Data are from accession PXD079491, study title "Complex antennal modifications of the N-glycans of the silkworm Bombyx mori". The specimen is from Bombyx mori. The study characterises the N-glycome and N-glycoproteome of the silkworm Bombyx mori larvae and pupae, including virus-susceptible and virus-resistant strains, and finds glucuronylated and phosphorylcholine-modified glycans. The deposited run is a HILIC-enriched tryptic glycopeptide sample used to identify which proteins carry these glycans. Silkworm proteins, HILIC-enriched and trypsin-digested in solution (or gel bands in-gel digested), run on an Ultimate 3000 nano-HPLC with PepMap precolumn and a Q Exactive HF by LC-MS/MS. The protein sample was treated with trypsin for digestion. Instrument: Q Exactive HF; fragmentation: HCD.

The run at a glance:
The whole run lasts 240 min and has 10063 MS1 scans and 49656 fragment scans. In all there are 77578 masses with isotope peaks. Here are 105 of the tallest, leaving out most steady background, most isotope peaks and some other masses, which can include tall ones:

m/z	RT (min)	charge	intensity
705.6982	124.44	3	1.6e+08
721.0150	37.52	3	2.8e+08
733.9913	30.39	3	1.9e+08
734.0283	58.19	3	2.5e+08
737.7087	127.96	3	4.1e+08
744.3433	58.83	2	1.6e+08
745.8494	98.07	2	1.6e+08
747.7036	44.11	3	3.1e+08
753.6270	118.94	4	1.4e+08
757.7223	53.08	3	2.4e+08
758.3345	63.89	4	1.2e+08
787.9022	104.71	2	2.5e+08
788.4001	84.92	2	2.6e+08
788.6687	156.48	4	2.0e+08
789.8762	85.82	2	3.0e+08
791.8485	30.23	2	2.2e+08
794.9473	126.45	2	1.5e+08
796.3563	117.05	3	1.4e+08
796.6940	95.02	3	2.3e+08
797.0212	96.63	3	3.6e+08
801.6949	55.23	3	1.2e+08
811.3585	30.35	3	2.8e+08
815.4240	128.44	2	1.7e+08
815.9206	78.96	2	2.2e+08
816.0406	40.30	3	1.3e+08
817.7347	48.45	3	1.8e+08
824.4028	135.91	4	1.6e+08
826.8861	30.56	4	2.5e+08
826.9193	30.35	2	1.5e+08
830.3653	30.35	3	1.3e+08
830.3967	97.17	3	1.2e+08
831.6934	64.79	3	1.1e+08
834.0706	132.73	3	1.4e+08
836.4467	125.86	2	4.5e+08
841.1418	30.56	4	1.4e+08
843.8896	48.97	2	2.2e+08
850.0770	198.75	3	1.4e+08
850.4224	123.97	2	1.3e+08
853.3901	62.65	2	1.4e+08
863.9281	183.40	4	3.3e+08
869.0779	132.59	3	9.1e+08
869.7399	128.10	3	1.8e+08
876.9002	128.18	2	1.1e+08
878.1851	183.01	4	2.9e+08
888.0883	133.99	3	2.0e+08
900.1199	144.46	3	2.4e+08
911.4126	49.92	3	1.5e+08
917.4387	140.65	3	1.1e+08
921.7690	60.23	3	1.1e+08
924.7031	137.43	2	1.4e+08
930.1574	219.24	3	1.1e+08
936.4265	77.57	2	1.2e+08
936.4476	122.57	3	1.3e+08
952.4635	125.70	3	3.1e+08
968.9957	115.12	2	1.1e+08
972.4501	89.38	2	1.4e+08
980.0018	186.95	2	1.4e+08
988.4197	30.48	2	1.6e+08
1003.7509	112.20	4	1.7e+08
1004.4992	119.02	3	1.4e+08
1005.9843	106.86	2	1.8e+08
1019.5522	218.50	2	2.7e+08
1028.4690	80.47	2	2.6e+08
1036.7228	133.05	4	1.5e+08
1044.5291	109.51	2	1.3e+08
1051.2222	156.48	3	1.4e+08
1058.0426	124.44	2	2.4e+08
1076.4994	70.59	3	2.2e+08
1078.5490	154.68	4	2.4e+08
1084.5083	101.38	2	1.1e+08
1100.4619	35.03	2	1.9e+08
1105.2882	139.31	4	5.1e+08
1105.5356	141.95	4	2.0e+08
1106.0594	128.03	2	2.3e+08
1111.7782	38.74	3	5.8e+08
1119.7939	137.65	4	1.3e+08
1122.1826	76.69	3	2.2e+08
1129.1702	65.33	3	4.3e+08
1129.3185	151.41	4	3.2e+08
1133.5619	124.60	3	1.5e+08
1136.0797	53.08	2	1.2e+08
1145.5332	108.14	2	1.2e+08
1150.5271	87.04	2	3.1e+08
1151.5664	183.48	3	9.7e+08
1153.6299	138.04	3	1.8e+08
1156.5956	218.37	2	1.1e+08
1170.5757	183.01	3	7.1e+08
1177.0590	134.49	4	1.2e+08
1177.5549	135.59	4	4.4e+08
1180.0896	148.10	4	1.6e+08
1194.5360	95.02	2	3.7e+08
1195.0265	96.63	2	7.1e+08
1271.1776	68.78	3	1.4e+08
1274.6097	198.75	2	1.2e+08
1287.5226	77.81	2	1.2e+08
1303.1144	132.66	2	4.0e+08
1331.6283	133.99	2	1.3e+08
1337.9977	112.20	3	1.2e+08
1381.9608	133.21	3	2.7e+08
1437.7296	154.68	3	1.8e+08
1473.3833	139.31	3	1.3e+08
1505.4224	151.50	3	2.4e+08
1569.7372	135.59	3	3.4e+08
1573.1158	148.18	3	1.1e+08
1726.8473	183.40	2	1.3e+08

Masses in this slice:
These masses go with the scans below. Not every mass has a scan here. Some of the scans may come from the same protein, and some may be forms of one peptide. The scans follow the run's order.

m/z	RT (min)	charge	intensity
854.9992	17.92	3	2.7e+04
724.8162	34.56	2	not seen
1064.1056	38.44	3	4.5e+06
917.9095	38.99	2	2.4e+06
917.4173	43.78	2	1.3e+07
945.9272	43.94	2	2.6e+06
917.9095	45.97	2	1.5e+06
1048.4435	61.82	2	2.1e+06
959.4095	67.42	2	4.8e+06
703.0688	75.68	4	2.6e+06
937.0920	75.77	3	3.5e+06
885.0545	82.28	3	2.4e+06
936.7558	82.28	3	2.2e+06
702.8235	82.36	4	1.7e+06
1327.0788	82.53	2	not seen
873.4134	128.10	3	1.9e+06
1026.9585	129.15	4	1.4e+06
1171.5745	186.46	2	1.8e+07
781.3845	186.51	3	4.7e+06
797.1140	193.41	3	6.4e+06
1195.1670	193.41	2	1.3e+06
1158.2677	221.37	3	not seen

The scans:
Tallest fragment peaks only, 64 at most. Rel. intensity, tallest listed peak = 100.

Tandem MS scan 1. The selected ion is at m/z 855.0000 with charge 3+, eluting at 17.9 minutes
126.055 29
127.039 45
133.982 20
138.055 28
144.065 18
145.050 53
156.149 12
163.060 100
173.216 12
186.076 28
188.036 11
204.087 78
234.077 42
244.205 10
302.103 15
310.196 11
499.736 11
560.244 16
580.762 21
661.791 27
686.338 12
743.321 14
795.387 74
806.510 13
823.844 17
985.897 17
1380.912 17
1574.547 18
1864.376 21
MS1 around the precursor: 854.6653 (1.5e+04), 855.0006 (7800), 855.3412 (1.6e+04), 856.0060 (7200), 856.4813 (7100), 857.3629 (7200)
Fragment matches: nothing assigned
Suggested sequence: no peptide assigned

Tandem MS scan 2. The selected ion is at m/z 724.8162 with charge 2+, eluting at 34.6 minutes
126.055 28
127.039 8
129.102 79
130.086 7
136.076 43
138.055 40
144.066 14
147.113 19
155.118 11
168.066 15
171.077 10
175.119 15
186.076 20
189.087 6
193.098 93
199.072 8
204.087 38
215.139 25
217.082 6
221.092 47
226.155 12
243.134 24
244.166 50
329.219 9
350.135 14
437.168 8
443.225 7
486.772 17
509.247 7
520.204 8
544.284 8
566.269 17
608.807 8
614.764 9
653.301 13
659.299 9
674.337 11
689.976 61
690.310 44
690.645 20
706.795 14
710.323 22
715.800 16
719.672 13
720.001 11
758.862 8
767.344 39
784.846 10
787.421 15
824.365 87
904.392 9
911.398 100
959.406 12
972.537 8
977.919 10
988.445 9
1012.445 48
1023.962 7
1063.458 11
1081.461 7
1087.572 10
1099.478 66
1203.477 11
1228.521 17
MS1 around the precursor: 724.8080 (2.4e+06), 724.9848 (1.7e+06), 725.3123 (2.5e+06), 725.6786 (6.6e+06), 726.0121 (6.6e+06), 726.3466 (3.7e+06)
Fragment matches:
175.119	y1
509.247	y5
566.269	y6
653.301	y7
710.323	y8
767.344	y9
824.365	y10
911.398	y11
1012.445	y12
1099.478	y13
1228.521	y14
614.764	y14++
221.092	b2
350.135	b3
437.168	b4
1081.461	y13-H2O
520.204	b5-H2O
193.098	a2
715.800	precursor-H2O++
171.077	ST-H2O internal
189.087	ST internal
199.072	ES-H2O internal
217.082	ES internal
136.076	immonium Y
Suggested sequence: GYESTSGGGSGGGGYR
Probability correct: 0.99
Close rivals: none

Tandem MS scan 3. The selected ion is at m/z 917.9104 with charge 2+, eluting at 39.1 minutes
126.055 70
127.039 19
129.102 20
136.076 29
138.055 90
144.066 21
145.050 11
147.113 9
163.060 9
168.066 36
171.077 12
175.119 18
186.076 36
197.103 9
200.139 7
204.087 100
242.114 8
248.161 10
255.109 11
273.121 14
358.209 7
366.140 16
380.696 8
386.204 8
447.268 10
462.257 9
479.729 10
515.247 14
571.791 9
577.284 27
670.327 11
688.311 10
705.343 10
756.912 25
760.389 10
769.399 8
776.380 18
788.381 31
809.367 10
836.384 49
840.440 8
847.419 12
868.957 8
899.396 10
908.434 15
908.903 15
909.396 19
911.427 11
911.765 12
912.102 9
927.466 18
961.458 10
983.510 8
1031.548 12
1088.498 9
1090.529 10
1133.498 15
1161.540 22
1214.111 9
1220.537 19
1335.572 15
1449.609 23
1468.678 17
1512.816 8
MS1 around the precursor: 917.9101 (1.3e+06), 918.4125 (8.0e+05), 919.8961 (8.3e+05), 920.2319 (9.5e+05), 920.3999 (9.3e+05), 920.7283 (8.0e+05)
Fragment matches:
147.113	y1
248.161	y2
462.257	y4
577.284	y5
705.343	y6
776.380	y7
847.419	y8
961.458	y9
1133.498	y11
1220.537	y12
1335.572	y13
1449.609	y14
273.121	b3
386.204	b4
129.102	y1-H2O
688.311	y6-NH3
255.109	b3-H2O
358.209	a4
908.903	precursor-H2O++
909.396	precursor-NH3++
Suggested sequence: GTNLNDSGDNAAQN[+0.9840]DVTK
Probability correct: 0.99
Close rivals: none

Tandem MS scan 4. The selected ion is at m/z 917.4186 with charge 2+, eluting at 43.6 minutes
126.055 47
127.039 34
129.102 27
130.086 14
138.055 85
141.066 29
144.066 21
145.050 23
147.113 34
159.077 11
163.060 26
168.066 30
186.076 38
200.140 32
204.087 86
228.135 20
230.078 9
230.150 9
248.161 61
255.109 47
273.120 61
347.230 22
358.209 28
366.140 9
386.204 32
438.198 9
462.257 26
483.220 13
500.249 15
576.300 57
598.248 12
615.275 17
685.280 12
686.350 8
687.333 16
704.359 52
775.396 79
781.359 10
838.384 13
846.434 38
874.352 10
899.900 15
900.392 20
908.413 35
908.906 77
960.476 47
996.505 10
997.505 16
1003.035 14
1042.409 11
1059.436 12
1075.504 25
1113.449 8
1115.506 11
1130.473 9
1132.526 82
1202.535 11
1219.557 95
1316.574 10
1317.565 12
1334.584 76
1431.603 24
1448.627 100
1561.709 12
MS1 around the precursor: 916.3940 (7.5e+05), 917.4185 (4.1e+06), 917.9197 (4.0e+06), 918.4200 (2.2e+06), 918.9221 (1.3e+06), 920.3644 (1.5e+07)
Compared with scan 3, the neutral mass is about 0.98 Da lighter. The peaks in common include that scan's b3, b4, y1, y2 and y4. Moved by the same mass: scan 3's y5 to 576.300, y6 to 704.359, y7 to 775.396, y8 to 846.434, y9 to 960.476.
Fragment matches:
147.113	y1
248.161	y2
347.230	y3
462.257	y4
576.300	y5
704.359	y6
775.396	y7
846.434	y8
960.476	y9
1075.504	y10
1132.526	y11
1219.557	y12
1334.584	y13
1448.627	y14
1561.709	y15
781.359	y15++
838.384	y16++
159.077	b2
273.120	b3
386.204	b4
500.249	b5
615.275	b6
874.352	b9
1059.436	b11
1130.473	b12
129.102	y1-H2O
130.086	y1-NH3
230.150	y2-H2O
686.350	y6-H2O
687.333	y6-NH3
1115.506	y11-NH3
1202.535	y12-NH3
1316.574	y13-H2O
1317.565	y13-NH3
1431.603	y14-NH3
141.066	b2-H2O
255.109	b3-H2O
483.220	b5-NH3
598.248	b6-NH3
685.280	b7-NH3
1042.409	b11-NH3
1113.449	b12-NH3
358.209	a4
908.413	precursor-H2O++
908.906	precursor-NH3++
200.140	NL-CO internal
228.135	NL internal
230.078	ND internal
Suggested sequence: GTNLNDSGDNAAQNDVTK
Probability correct: 0.99
Close rivals: none

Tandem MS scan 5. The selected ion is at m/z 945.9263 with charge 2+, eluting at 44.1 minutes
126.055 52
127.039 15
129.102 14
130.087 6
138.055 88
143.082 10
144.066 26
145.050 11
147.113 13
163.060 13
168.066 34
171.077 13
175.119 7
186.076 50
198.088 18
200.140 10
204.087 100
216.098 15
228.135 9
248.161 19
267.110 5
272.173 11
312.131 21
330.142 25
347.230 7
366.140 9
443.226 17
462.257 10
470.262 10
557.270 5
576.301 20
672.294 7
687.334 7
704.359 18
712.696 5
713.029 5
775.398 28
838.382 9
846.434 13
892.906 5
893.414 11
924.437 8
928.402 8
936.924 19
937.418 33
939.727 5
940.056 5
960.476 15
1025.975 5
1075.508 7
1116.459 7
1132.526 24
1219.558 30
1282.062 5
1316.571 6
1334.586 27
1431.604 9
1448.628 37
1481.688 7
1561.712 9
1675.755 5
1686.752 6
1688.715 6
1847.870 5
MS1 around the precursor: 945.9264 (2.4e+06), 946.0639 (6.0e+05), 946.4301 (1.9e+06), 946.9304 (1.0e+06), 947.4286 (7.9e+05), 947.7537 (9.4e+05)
Relative to scan 4, the neutral mass is about 57.02 Da heavier. Recurring here: that scan's y9, y10, y11, y12, y13, y14, y15 and y16++. Shifted by that mass: that scan's b2 to 216.098, b3 to 330.142, b4 to 443.226, b5 to 557.270, b6 to 672.294.
Fragment matches:
147.113	y1
248.161	y2
347.230	y3
462.257	y4
576.301	y5
704.359	y6
775.398	y7
846.434	y8
960.476	y9
1075.508	y10
1132.526	y11
1219.558	y12
1334.586	y13
1448.628	y14
1561.712	y15
1675.755	y16
838.382	y16++
216.098	b2
330.142	b3
443.226	b4
557.270	b5
672.294	b6
1116.459	b11
129.102	y1-H2O
130.087	y1-NH3
687.334	y6-NH3
1316.571	y13-H2O
1431.604	y14-NH3
198.088	b2-H2O
312.131	b3-H2O
936.924	precursor-H2O++
937.418	precursor-NH3++
143.082	AA internal
200.140	NL-CO internal
228.135	NL internal
Suggested sequence: [+57.0215]-GTNLNDSGDNAAQNDVTK
Probability correct: 0.65
Close rivals: none

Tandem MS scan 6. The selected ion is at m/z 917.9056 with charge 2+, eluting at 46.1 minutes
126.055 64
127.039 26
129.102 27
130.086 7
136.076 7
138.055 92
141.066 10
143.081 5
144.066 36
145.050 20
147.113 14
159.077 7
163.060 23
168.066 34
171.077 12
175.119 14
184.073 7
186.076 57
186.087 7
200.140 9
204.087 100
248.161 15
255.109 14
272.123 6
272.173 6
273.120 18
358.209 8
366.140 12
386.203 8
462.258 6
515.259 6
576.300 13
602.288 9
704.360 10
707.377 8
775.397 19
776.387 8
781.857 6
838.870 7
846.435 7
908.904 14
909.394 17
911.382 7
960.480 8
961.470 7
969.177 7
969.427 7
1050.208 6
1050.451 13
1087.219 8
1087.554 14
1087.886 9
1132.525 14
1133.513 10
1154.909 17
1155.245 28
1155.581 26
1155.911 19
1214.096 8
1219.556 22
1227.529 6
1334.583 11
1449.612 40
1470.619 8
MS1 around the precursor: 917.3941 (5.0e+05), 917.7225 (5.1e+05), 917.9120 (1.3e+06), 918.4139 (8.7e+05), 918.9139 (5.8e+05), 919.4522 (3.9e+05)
The same precursor as scan 3, but 7 min later. A modification may sit on another residue here, which would move the fragments between the two sites. Recurring here: scan 3's b3, b4, y1, y2, y4 and y14.
Fragment matches:
147.113	y1
248.161	y2
462.258	y4
576.300	y5
704.360	y6
775.397	y7
846.435	y8
960.480	y9
1132.525	y11
1219.556	y12
1334.583	y13
1449.612	y14
781.857	y15++
838.870	y16++
159.077	b2
273.120	b3
386.203	b4
129.102	y1-H2O
130.086	y1-NH3
141.066	b2-H2O
255.109	b3-H2O
358.209	a4
908.904	precursor-H2O++
909.394	precursor-NH3++
Suggested sequence: GTNLN[+0.9840]DSGDNAAQNDVTK
Probability correct: 0.99
Close rivals: none

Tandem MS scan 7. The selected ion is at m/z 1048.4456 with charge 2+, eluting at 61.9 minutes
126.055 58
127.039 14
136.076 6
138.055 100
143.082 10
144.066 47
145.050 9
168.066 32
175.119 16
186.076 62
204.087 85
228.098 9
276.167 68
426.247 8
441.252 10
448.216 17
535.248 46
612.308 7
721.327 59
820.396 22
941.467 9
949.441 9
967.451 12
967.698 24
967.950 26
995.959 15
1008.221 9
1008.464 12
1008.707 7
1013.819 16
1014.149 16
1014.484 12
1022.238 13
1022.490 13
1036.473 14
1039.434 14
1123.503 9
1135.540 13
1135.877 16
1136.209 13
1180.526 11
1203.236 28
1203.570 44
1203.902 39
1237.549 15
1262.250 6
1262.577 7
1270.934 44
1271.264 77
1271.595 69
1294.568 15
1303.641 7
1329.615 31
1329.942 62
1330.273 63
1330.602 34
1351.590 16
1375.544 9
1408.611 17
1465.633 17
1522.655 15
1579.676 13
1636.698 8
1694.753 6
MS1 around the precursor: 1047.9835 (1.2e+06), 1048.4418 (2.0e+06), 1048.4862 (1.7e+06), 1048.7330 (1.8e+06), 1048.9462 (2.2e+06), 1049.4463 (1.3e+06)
Fragment matches:
175.119	y1
276.167	y2
448.216	y4
535.248	y5
721.327	y6
820.396	y7
949.441	y8
1036.473	y9
1123.503	y10
1180.526	y11
1237.549	y12
1294.568	y13
1351.590	y14
1408.611	y15
1465.633	y16
1522.655	y17
1579.676	y18
1636.698	y19
1375.544	b20
1039.434	precursor-H2O++
Suggested sequence: GSSGGGGGGGGGGGGGSSEVWSGDTR
Probability correct: 0.99
Close rivals: none

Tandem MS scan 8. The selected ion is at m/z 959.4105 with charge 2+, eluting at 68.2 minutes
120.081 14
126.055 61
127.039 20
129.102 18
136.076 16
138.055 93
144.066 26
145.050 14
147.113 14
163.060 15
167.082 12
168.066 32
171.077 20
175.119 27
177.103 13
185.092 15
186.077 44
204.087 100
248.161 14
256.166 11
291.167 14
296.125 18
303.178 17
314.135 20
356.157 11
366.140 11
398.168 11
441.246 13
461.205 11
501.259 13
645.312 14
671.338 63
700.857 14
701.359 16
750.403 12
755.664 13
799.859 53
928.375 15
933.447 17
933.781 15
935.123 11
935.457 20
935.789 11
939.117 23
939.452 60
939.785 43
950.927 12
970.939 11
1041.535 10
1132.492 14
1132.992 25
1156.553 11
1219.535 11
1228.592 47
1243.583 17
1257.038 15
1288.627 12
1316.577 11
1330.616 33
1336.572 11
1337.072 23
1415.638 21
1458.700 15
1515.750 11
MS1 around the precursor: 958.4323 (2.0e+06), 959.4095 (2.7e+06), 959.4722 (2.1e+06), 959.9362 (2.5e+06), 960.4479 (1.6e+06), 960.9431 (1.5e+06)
Fragment matches:
147.113	y1
291.167	y3
671.338	y7
1316.577	y12
799.859	y15++
129.102	y1-H2O
177.103	a2
120.081	immonium F
136.076	immonium Y
Suggested sequence: GFDPGQDTYEHPPADGSK
Probability correct: 0.90
Close rivals: none

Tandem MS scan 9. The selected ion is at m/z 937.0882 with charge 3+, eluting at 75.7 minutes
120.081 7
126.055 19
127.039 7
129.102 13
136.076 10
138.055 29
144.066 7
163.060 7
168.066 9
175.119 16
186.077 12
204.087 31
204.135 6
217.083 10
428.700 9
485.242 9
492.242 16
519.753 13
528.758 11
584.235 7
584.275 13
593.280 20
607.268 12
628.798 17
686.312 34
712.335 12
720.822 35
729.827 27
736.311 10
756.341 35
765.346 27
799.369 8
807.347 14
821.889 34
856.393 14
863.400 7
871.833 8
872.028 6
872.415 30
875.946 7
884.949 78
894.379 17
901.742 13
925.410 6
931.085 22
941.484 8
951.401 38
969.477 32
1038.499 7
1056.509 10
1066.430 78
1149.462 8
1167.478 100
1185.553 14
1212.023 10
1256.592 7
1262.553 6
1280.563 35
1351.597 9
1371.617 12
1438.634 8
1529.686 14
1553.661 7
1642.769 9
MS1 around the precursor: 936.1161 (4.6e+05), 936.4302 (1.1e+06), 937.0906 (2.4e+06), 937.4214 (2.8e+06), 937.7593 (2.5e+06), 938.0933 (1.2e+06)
Fragment matches:
175.119	y1
492.242	y4
607.268	y5
736.311	y6
807.347	y7
894.379	y8
951.401	y9
1066.430	y10
1167.478	y11
1280.563	y12
1351.597	y13
1438.634	y14
1553.661	y15
712.335	b6
799.369	b7
856.393	b8
428.700	b8++
969.477	b9
485.242	b9++
1056.509	b10
528.758	b10++
1185.553	b11
593.280	b11++
1256.592	b12
628.798	b12++
1371.617	b13
686.312	b13++
729.827	b14++
1529.686	b15
765.346	b15++
1642.769	b16
821.889	b16++
872.415	b17++
1149.462	y11-H2O
1262.553	y12-H2O
1038.499	b10-H2O
519.753	b10-H2O++
584.275	b11-H2O++
720.822	b14-H2O++
756.341	b15-H2O++
863.400	b17-H2O++
941.484	a9
931.085	precursor-H2O+++
217.083	ES internal
Suggested sequence: RHTSTESGLSEADSALTN[+0.9840]GSAEDSTER
Probability correct: 0.99
Close rivals: none

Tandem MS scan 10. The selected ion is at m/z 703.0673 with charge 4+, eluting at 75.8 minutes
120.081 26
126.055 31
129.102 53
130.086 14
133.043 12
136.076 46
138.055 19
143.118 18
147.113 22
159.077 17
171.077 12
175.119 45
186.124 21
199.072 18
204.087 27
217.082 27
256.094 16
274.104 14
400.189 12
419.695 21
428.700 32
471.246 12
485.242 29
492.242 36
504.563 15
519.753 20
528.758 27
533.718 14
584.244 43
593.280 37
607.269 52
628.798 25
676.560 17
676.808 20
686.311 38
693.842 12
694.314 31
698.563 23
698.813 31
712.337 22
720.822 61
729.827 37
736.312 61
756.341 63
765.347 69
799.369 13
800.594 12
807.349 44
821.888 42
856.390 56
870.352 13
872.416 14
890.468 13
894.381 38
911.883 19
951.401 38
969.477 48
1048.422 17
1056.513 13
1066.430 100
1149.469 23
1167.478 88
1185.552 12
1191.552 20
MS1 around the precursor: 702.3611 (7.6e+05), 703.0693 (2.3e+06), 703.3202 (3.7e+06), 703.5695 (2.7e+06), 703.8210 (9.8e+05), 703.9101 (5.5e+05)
The same neutral mass as scan 9, in a different charge state and at about the same time. The peaks in common include scan 9's y4, y5, y6, y7, y8, y9, y10 and y11.
Fragment matches:
175.119	y1
492.242	y4
607.269	y5
736.312	y6
807.349	y7
894.381	y8
951.401	y9
1066.430	y10
533.718	y10++
1167.478	y11
584.244	y11++
712.337	b6
799.369	b7
400.189	b7++
856.390	b8
428.700	b8++
969.477	b9
485.242	b9++
1056.513	b10
528.758	b10++
1185.552	b11
593.280	b11++
628.798	b12++
686.311	b13++
729.827	b14++
765.347	b15++
821.888	b16++
872.416	b17++
1048.422	y10-H2O
1149.469	y11-H2O
911.883	y18-H2O++
419.695	b8-H2O++
519.753	b10-H2O++
720.822	b14-H2O++
756.341	b15-H2O++
698.563	precursor-H2O++++
698.813	precursor-NH3++++
159.077	SA internal
199.072	ES-H2O internal
217.082	ES internal
256.094	ESG-H2O internal
274.104	ESG internal
Suggested sequence: RHTSTESGLSEADSALTN[+0.9840]GSAEDSTER
Probability correct: 0.99
Close rivals: none

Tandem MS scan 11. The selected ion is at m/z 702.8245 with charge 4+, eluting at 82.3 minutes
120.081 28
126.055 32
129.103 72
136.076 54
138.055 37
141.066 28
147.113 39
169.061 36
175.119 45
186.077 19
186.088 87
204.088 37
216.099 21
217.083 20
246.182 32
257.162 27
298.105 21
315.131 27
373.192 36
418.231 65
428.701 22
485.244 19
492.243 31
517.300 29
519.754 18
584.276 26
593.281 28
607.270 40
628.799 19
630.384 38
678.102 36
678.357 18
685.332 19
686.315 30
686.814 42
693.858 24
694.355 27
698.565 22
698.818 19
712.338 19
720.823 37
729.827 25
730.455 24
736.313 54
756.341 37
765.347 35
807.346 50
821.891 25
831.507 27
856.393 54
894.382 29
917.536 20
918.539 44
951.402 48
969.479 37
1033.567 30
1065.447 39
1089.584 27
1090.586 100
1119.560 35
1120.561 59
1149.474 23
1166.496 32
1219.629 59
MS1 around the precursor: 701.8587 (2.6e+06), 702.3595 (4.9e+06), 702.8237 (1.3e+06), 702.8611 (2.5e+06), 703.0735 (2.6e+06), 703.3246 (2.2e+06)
Against scan 10, the neutral mass is about 0.97 Da lighter. Recurring here: scan 10's b16++, y1, y4, y5, y6, y7, y8 and y9. Moved by the same mass: that scan's y10 to 1065.447, y11 to 1166.496.
Fragment matches:
175.119	y1
492.243	y4
607.270	y5
736.313	y6
807.346	y7
894.382	y8
951.402	y9
1065.447	y10
1166.496	y11
712.338	b6
856.393	b8
428.701	b8++
969.479	b9
485.244	b9++
593.281	b11++
628.799	b12++
686.315	b13++
729.827	b14++
765.347	b15++
821.891	b16++
1149.474	y11-NH3
519.754	b10-H2O++
584.276	b11-H2O++
720.823	b14-H2O++
756.341	b15-H2O++
698.565	precursor-NH3++++
216.099	GSA internal
686.814	b13++ isotope
698.818	precursor-NH3++++ isotope
Suggested sequence: RHTSTESGLSEADSALTNGSAEDSTER
Probability correct: 0.99
Close rivals: none
Further peaks fit a co-eluting peptide: ANEGDSTVLVGDVK (2+), giving y1 147.113, b2 186.088, y2 246.182, b3 315.131, y4 418.231, y5 517.300, y6 630.384, y9 917.536, y11 1089.584

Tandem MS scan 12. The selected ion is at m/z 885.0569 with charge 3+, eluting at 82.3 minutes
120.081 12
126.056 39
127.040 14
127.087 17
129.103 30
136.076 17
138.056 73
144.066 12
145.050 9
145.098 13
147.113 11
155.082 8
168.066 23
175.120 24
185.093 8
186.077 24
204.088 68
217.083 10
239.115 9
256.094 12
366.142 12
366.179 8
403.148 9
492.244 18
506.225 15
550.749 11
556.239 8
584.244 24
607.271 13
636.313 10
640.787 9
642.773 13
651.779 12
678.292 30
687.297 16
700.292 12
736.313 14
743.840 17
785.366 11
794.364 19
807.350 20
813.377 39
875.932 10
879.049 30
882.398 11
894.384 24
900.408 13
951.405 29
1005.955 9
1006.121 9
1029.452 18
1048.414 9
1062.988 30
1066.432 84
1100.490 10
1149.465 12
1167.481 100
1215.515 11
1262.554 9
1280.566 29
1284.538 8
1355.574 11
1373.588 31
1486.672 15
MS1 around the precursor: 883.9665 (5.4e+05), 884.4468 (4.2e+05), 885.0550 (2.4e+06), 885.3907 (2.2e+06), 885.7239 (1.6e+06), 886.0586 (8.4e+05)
Against scan 10, this peptide measures about 156.09 Da lighter. The peaks in common include that scan's y5, y6, y7, y8, y9, y10, y11 and y11++. Moved by the same mass: scan 10's b6 to 556.239 (b5 here), b8 to 700.292 (b7 here), b9 to 813.377 (b8 here), b10 to 900.408 (b9 here), b11 to 1029.452 (b10 here).
Fragment matches:
175.120	y1
492.244	y4
607.271	y5
736.313	y6
807.350	y7
894.384	y8
951.405	y9
1066.432	y10
1167.481	y11
584.244	y11++
1280.566	y12
640.787	y12++
239.115	b2
556.239	b5
700.292	b7
813.377	b8
900.408	b9
1029.452	b10
1100.490	b11
550.749	b11++
1215.515	b12
651.779	b13++
1373.588	b14
687.297	b14++
1486.672	b15
743.840	b15++
794.364	b16++
1048.414	y10-H2O
1149.465	y11-H2O
1262.554	y12-H2O
882.398	b9-H2O
506.225	b10-H2O++
1284.538	b13-H2O
642.773	b13-H2O++
1355.574	b14-H2O
678.292	b14-H2O++
785.366	b16-H2O++
879.049	precursor-H2O+++
217.083	ES internal
403.148	SEAD internal
Suggested sequence: HTSTESGLSEADSALTN[+0.9840]GSAEDSTER
Probability correct: 0.99
Close rivals: none

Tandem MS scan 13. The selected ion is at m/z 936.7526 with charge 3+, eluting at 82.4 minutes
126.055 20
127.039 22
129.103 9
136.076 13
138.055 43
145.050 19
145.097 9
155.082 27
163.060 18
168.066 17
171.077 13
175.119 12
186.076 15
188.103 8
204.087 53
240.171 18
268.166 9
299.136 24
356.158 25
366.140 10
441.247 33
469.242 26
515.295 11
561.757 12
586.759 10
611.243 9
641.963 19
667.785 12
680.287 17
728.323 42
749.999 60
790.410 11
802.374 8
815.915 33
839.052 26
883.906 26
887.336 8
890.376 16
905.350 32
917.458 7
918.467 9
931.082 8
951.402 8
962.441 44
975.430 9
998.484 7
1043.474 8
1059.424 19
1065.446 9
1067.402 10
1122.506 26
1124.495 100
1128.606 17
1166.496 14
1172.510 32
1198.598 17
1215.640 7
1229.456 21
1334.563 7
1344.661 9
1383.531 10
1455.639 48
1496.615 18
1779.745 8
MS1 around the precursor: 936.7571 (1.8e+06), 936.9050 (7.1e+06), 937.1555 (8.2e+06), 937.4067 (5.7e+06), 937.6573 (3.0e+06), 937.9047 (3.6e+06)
Fragment matches: nothing assigned
Suggested sequence: no confident match

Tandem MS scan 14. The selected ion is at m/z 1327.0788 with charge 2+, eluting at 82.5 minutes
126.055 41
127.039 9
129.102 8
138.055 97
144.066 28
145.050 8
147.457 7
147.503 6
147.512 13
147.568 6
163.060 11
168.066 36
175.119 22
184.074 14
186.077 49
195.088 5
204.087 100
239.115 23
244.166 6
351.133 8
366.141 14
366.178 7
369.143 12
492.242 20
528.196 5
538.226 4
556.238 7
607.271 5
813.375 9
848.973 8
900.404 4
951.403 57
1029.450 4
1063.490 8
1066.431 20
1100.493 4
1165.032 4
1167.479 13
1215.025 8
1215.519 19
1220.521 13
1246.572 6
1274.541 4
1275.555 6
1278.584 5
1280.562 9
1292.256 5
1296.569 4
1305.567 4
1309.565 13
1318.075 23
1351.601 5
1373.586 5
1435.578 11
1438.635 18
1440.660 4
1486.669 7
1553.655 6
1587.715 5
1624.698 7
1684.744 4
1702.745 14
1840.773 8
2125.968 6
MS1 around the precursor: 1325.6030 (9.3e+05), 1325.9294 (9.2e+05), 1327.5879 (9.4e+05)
The same neutral mass as scan 12, at another charge and at about the same time. Recurring here: scan 12's b15, y1, y4, y5, y9, y10, y11 and y12.
Fragment matches:
175.119	y1
492.242	y4
607.271	y5
951.403	y9
1066.431	y10
1167.479	y11
1280.562	y12
1351.601	y13
1438.635	y14
1553.655	y15
1624.698	y16
1840.773	y18
239.115	b2
556.238	b5
813.375	b8
900.404	b9
1029.450	b10
1100.493	b11
1215.519	b12
1373.586	b14
1486.669	b15
1587.715	b16
1702.745	b17
538.226	b5-H2O
1684.744	b17-H2O
1318.075	precursor-H2O++
Suggested sequence: HTSTESGLSEADSALTN[+0.9840]GSAEDSTER
Probability correct: 0.99
Close rivals: none

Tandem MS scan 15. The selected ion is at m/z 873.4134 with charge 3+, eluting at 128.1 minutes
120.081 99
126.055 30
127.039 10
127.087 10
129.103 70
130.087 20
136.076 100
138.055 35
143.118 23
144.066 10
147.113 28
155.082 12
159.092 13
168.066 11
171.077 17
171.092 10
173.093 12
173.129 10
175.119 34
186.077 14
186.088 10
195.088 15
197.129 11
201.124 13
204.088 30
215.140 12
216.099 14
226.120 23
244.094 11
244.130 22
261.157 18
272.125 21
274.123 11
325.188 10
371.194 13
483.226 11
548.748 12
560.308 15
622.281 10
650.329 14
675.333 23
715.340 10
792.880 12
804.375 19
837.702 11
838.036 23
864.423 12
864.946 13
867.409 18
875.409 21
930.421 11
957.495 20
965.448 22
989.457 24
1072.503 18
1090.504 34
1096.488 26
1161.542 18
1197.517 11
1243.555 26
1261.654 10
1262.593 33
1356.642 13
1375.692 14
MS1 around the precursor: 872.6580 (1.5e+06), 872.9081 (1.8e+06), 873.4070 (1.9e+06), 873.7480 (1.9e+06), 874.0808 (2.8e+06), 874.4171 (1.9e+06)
Fragment matches:
147.113	y1
261.157	y2
560.308	y5
675.333	y6
804.375	y7
875.409	y8
989.457	y9
1090.504	y10
1161.542	y11
1262.593	y12
195.088	b2
650.329	b6
965.448	b9
483.226	b9++
1096.488	b10
548.748	b10++
1243.555	b11
622.281	b11++
1356.642	b12
129.103	y1-H2O
130.087	y1-NH3
244.130	y2-NH3
1072.503	y10-H2O
867.409	precursor-H2O+++
155.082	TA-H2O internal
173.093	TA internal
173.129	IS-CO internal
186.088	NA internal
197.129	IT-H2O internal
201.124	IS internal
215.140	IT internal
216.099	TN internal
120.081	immonium F
Suggested sequence: GHLDNISNNMFITATNAEN[+0.9840]GELNK
Probability correct: 0.99
Close rivals: none

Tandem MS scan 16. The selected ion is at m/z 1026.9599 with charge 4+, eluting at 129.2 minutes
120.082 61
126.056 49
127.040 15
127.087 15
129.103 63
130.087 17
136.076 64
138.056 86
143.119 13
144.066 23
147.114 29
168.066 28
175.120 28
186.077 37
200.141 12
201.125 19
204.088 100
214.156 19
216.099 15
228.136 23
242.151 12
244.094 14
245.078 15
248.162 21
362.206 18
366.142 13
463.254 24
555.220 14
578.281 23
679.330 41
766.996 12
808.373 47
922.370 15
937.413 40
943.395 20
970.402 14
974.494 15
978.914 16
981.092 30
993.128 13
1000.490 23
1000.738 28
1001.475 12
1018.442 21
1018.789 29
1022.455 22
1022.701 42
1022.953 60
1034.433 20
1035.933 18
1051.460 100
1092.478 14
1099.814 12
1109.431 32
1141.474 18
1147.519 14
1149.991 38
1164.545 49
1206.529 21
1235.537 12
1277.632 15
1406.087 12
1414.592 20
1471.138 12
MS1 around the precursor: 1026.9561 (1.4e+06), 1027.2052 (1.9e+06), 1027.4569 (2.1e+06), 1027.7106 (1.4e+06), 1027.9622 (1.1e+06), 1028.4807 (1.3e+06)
Fragment matches:
147.114	y1
248.162	y2
362.206	y3
463.254	y4
578.281	y5
679.330	y6
808.373	y7
937.413	y8
1051.460	y9
1164.545	y10
1277.632	y11
922.370	b16++
978.914	b17++
1035.933	b18++
1092.478	b19++
1149.991	b20++
766.996	b20+++
1206.529	b21++
1414.592	b25++
943.395	b25+++
1471.138	b26++
981.092	b26+++
1018.789	b27+++
1099.814	b29+++
129.103	y1-H2O
130.087	y1-NH3
1034.433	y9-NH3
1147.519	y10-NH3
970.402	b17-NH3++
1141.474	b20-NH3++
1406.087	b25-NH3++
1022.455	precursor-H2O++++
1022.701	precursor-NH3++++
200.141	IN-CO internal
201.125	SI internal
216.099	NT internal
228.136	IN internal
244.094	EN internal
245.078	DE internal
1022.953	precursor-NH3++++ isotope
Suggested sequence: EKNDEDHKENTDADDSINLDIGDDELLNEETDTNTK
Probability correct: 0.98
Close rivals: none

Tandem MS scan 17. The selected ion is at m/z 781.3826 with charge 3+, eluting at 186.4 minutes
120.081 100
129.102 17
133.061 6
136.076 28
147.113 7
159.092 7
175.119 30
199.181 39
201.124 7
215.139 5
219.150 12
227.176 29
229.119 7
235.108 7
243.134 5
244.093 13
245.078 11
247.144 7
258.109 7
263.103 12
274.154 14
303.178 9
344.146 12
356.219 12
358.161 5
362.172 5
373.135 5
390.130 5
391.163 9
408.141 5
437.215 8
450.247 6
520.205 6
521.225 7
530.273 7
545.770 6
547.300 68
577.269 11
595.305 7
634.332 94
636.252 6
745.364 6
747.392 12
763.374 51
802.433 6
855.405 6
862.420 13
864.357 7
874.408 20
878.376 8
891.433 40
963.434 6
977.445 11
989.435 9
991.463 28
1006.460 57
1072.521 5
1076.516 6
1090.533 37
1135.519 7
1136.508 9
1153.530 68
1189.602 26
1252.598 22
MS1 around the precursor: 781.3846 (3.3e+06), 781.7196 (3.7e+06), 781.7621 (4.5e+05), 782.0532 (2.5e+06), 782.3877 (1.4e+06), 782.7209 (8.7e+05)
Fragment matches:
175.119	y1
303.178	y2
450.247	y3
547.300	y4
274.154	y4++
634.332	y5
763.374	y6
891.433	y7
1006.460	y8
1153.530	y9
577.269	y9++
1252.598	y10
227.176	b2
356.219	b3
747.392	b6
862.420	b7
991.463	b8
1090.533	b9
1189.602	b10
530.273	y4-NH3
745.364	y6-H2O
874.408	y7-NH3
437.215	y7-H2O++
989.435	y8-NH3
1135.519	y9-H2O
1136.508	y9-NH3
1072.521	b9-H2O
199.181	a2
201.124	DI-CO internal
215.139	LE-CO internal
219.150	VF-CO internal
229.119	DI internal
235.108	FD-CO internal
243.134	LE internal
244.093	DQ internal
245.078	DE internal
247.144	VF internal
258.109	QE internal
263.103	FD internal
344.146	DID internal
358.161	IDE internal
362.172	VFD internal
373.135	DQE internal
390.130	EYD-H2O internal
391.163	FDQ internal
408.141	EYD internal
520.205	FDQE internal
521.225	LEYD internal
120.081	immonium F
136.076	immonium Y
Suggested sequence: LLEYDIDEVVFDQESPFQR
Probability correct: 0.99
Close rivals: none

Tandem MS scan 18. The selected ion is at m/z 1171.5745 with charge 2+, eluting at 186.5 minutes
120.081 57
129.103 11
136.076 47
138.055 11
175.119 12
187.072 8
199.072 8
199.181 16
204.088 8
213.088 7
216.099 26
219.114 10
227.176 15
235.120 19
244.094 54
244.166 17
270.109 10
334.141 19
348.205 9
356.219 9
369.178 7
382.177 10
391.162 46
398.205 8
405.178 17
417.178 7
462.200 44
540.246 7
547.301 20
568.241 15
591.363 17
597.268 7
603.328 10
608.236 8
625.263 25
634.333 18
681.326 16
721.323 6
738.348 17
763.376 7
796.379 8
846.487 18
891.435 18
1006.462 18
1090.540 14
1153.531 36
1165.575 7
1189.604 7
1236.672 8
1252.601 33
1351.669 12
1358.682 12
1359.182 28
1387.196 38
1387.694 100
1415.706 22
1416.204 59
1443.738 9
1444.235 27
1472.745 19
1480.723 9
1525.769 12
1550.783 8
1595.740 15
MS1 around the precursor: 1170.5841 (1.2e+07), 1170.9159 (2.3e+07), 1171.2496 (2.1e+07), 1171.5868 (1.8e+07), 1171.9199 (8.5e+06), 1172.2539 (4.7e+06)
Same neutral mass as scan 17, in a different charge state and at about the same time. Recurring here: scan 17's y1, y4, y5, y6, y7, y8, y9 and y10.
Fragment matches:
175.119	y1
547.301	y4
634.333	y5
763.376	y6
891.435	y7
1006.462	y8
1153.531	y9
1252.601	y10
1351.669	y11
1480.723	y12
1595.740	y13
227.176	b2
356.219	b3
1090.540	b9
1189.604	b10
199.181	a2
391.162	FDQ internal
120.081	immonium F
136.076	immonium Y
Suggested sequence: LLEYDIDEVVFDQESPFQR
Probability correct: 0.99
Close rivals: none

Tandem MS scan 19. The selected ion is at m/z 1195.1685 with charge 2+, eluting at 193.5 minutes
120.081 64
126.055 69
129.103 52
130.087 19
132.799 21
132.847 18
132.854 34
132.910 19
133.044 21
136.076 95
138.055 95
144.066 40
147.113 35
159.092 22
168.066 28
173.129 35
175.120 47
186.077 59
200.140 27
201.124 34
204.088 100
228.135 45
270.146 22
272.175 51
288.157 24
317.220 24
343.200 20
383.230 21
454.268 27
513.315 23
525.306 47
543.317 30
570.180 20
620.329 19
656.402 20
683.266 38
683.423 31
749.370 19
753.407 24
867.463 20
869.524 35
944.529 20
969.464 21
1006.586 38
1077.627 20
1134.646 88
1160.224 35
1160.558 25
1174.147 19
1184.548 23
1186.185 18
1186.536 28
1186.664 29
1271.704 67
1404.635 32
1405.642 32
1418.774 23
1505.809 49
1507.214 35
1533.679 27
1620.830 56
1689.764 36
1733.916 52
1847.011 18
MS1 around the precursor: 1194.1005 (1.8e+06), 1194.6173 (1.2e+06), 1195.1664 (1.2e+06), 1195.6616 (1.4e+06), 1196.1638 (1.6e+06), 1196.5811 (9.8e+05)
Fragment matches:
175.120	y1
272.175	y2
513.315	y4
683.423	y6
869.524	y8
1006.586	y9
1077.627	y10
1134.646	y11
1271.704	y12
1418.774	y13
1505.809	y14
753.407	y14++
1620.830	y15
1733.916	y16
867.463	y16++
1847.011	y17
201.124	b2
288.157	b3
543.317	b6
656.402	b7
270.146	b3-H2O
383.230	b4-H2O
454.268	b5-H2O
525.306	b6-H2O
173.129	a2
200.140	VQ-CO internal
228.135	VQ internal
343.200	SLAA internal
120.081	immonium F
Suggested sequence: SISLAAILDSFHGAHSVAVQIPR
Probability correct: 0.99
Close rivals: none

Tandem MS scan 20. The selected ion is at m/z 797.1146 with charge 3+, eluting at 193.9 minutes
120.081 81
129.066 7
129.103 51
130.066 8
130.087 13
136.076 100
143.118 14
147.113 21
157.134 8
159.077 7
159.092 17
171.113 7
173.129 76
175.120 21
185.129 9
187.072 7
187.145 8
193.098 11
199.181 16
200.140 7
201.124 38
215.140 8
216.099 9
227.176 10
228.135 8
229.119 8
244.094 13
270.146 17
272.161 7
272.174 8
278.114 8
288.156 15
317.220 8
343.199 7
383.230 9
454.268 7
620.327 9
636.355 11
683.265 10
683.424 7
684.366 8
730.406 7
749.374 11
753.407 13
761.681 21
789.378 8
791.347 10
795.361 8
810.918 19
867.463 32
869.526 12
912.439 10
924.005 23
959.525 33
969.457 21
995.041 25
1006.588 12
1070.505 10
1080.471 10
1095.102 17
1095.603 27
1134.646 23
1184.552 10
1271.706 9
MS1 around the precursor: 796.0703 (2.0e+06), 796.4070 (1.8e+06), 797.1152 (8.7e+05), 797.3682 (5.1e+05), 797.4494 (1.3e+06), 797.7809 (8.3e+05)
Same neutral mass as scan 19, at another charge and at about the same time. Recurring here: scan 19's y2, y6, y8, y9, y11, y12, y14++ and y16++.
Fragment matches:
175.120	y1
272.174	y2
683.424	y6
869.526	y8
1006.588	y9
1134.646	y11
1271.706	y12
636.355	y12++
753.407	y14++
810.918	y15++
867.463	y16++
924.005	y17++
959.525	y18++
995.041	y19++
1095.102	y21++
730.406	y21+++
201.124	b2
288.156	b3
270.146	b3-H2O
383.230	b4-H2O
454.268	b5-H2O
173.129	a2
129.066	GA internal
143.118	VA-CO internal
157.134	LA-CO internal
171.113	VA internal
185.129	LA internal
199.181	IL-CO internal
200.140	VQ-CO internal
227.176	IL internal
228.135	VQ internal
229.119	LD internal
272.161	SLA internal
343.199	SLAA internal
120.081	immonium F
1095.603	y21++ isotope
Suggested sequence: SISLAAILDSFHGAHSVAVQIPR
Probability correct: 0.99
Close rivals: none

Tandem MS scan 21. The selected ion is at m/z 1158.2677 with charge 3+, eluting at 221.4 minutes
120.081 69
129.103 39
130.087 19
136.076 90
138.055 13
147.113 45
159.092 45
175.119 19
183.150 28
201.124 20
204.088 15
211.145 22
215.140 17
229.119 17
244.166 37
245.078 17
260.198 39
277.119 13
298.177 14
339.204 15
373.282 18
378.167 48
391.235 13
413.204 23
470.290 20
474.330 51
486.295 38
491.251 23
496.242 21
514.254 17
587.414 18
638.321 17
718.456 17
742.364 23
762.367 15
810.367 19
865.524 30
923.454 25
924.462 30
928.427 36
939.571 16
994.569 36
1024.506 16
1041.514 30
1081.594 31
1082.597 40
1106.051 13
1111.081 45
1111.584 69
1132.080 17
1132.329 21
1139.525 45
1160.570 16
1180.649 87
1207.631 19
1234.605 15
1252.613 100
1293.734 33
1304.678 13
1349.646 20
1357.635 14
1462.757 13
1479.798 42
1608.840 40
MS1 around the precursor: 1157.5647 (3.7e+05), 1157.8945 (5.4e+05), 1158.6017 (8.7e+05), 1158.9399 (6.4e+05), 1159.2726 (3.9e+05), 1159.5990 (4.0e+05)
Fragment matches:
147.113	y1
260.198	y2
373.282	y3
474.330	y4
587.414	y5
718.456	y6
865.524	y7
994.569	y8
1180.649	y9
1293.734	y10
1479.798	y12
1608.840	y13
1111.081	y19++
378.167	b3
491.251	b4
638.321	b5
810.367	b7
923.454	b8
1024.506	b9
1139.525	b10
1252.613	b11
1462.757	b13
129.103	y1-H2O
130.087	y1-NH3
1234.605	b11-H2O
183.150	IP-CO internal
201.124	IS internal
211.145	IP internal
215.140	LT internal
229.119	DL internal
277.119	EF internal
298.177	PIS internal
413.204	PISD internal
514.254	PISDT internal
120.081	immonium F
136.076	immonium Y
159.092	immonium W
1111.584	y19++ isotope
Suggested sequence: VDYIFGDLTDIPISDTVEGEIWEFMITILK
Probability correct: 0.99
Close rivals: none

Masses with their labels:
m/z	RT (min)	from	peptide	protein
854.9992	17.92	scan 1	unknown	-
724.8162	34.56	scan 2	GYESTSGGGSGGGGYR	SAFB-like transcription modulator (A0A8R2LV84)
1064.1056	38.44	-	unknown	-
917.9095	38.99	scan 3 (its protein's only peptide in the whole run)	GTNLNDSGDNAAQN[+0.9840]DVTK	MSP domain-containing protein (A0A8R2AST6) (rests on one peptide)
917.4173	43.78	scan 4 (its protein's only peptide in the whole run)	GTNLNDSGDNAAQNDVTK	MSP domain-containing protein (A0A8R2AST6) (rests on one peptide)
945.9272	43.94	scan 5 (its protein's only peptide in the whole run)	[+57.0215]-GTNLNDSGDNAAQNDVTK (uncertain)	MSP domain-containing protein (A0A8R2AST6), if the peptide is right (rests on one peptide)
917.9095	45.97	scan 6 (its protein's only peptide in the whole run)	GTNLN[+0.9840]DSGDNAAQNDVTK	MSP domain-containing protein (A0A8R2AST6) (rests on one peptide)
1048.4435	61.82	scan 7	GSSGGGGGGGGGGGGGSSEVWSGDTR	SAFB-like transcription modulator (A0A8R2LV84)
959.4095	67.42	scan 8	GFDPGQDTYEHPPADGSK	Aconitate hydratase, mitochondrial (A0A8R1WL36)
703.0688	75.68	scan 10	RHTSTESGLSEADSALTN[+0.9840]GSAEDSTER	Septin (Q1HQB2)
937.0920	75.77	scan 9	RHTSTESGLSEADSALTN[+0.9840]GSAEDSTER	Septin (Q1HQB2)
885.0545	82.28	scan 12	HTSTESGLSEADSALTN[+0.9840]GSAEDSTER	Septin (Q1HQB2)
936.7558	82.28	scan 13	unknown	-
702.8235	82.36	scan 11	RHTSTESGLSEADSALTNGSAEDSTER	Septin (Q1HQB2)
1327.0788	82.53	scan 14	HTSTESGLSEADSALTN[+0.9840]GSAEDSTER	Septin (Q1HQB2)
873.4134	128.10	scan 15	GHLDNISNNMFITATNAEN[+0.9840]GELNK	Aconitate hydratase, mitochondrial (A0A8R1WL36)
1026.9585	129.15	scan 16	EKNDEDHKENTDADDSINLDIGDDELLNEETDTNTK	SAFB-like transcription modulator (A0A8R2LV84)
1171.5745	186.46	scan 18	LLEYDIDEVVFDQESPFQR	PABS domain-containing protein (A0A8R1WG68)
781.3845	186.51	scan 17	LLEYDIDEVVFDQESPFQR	PABS domain-containing protein (A0A8R1WG68)
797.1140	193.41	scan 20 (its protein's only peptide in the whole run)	SISLAAILDSFHGAHSVAVQIPR	Serpin-7 (C0J8F8) (rests on one peptide)
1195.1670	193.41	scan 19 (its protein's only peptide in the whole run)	SISLAAILDSFHGAHSVAVQIPR	Serpin-7 (C0J8F8) (rests on one peptide)
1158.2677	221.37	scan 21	VDYIFGDLTDIPISDTVEGEIWEFMITILK	PABS domain-containing protein (A0A8R1WG68)

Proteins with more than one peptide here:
- Scans 2, 7 and 16: 3 peptides of SAFB-like transcription modulator (A0A8R2LV84). These scans cover residues 149-184, 539-554 and 677-702 of its 738 residues.
- Scans 8 and 15: 2 peptides of Aconitate hydratase, mitochondrial (A0A8R1WL36). These scans cover residues 542-559 and 614-637 of its 788 residues.
- Scans 9, 10, 11, 12 and 14: 2 peptides of Septin (732880, Q1HQB2). These scans cover residues 313-339 of its 379 residues.
- Scans 17, 18 and 21: 2 peptides of PABS domain-containing protein (A0A8R1WG68). These scans cover residues 134-152 and 273-302 of its 372 residues.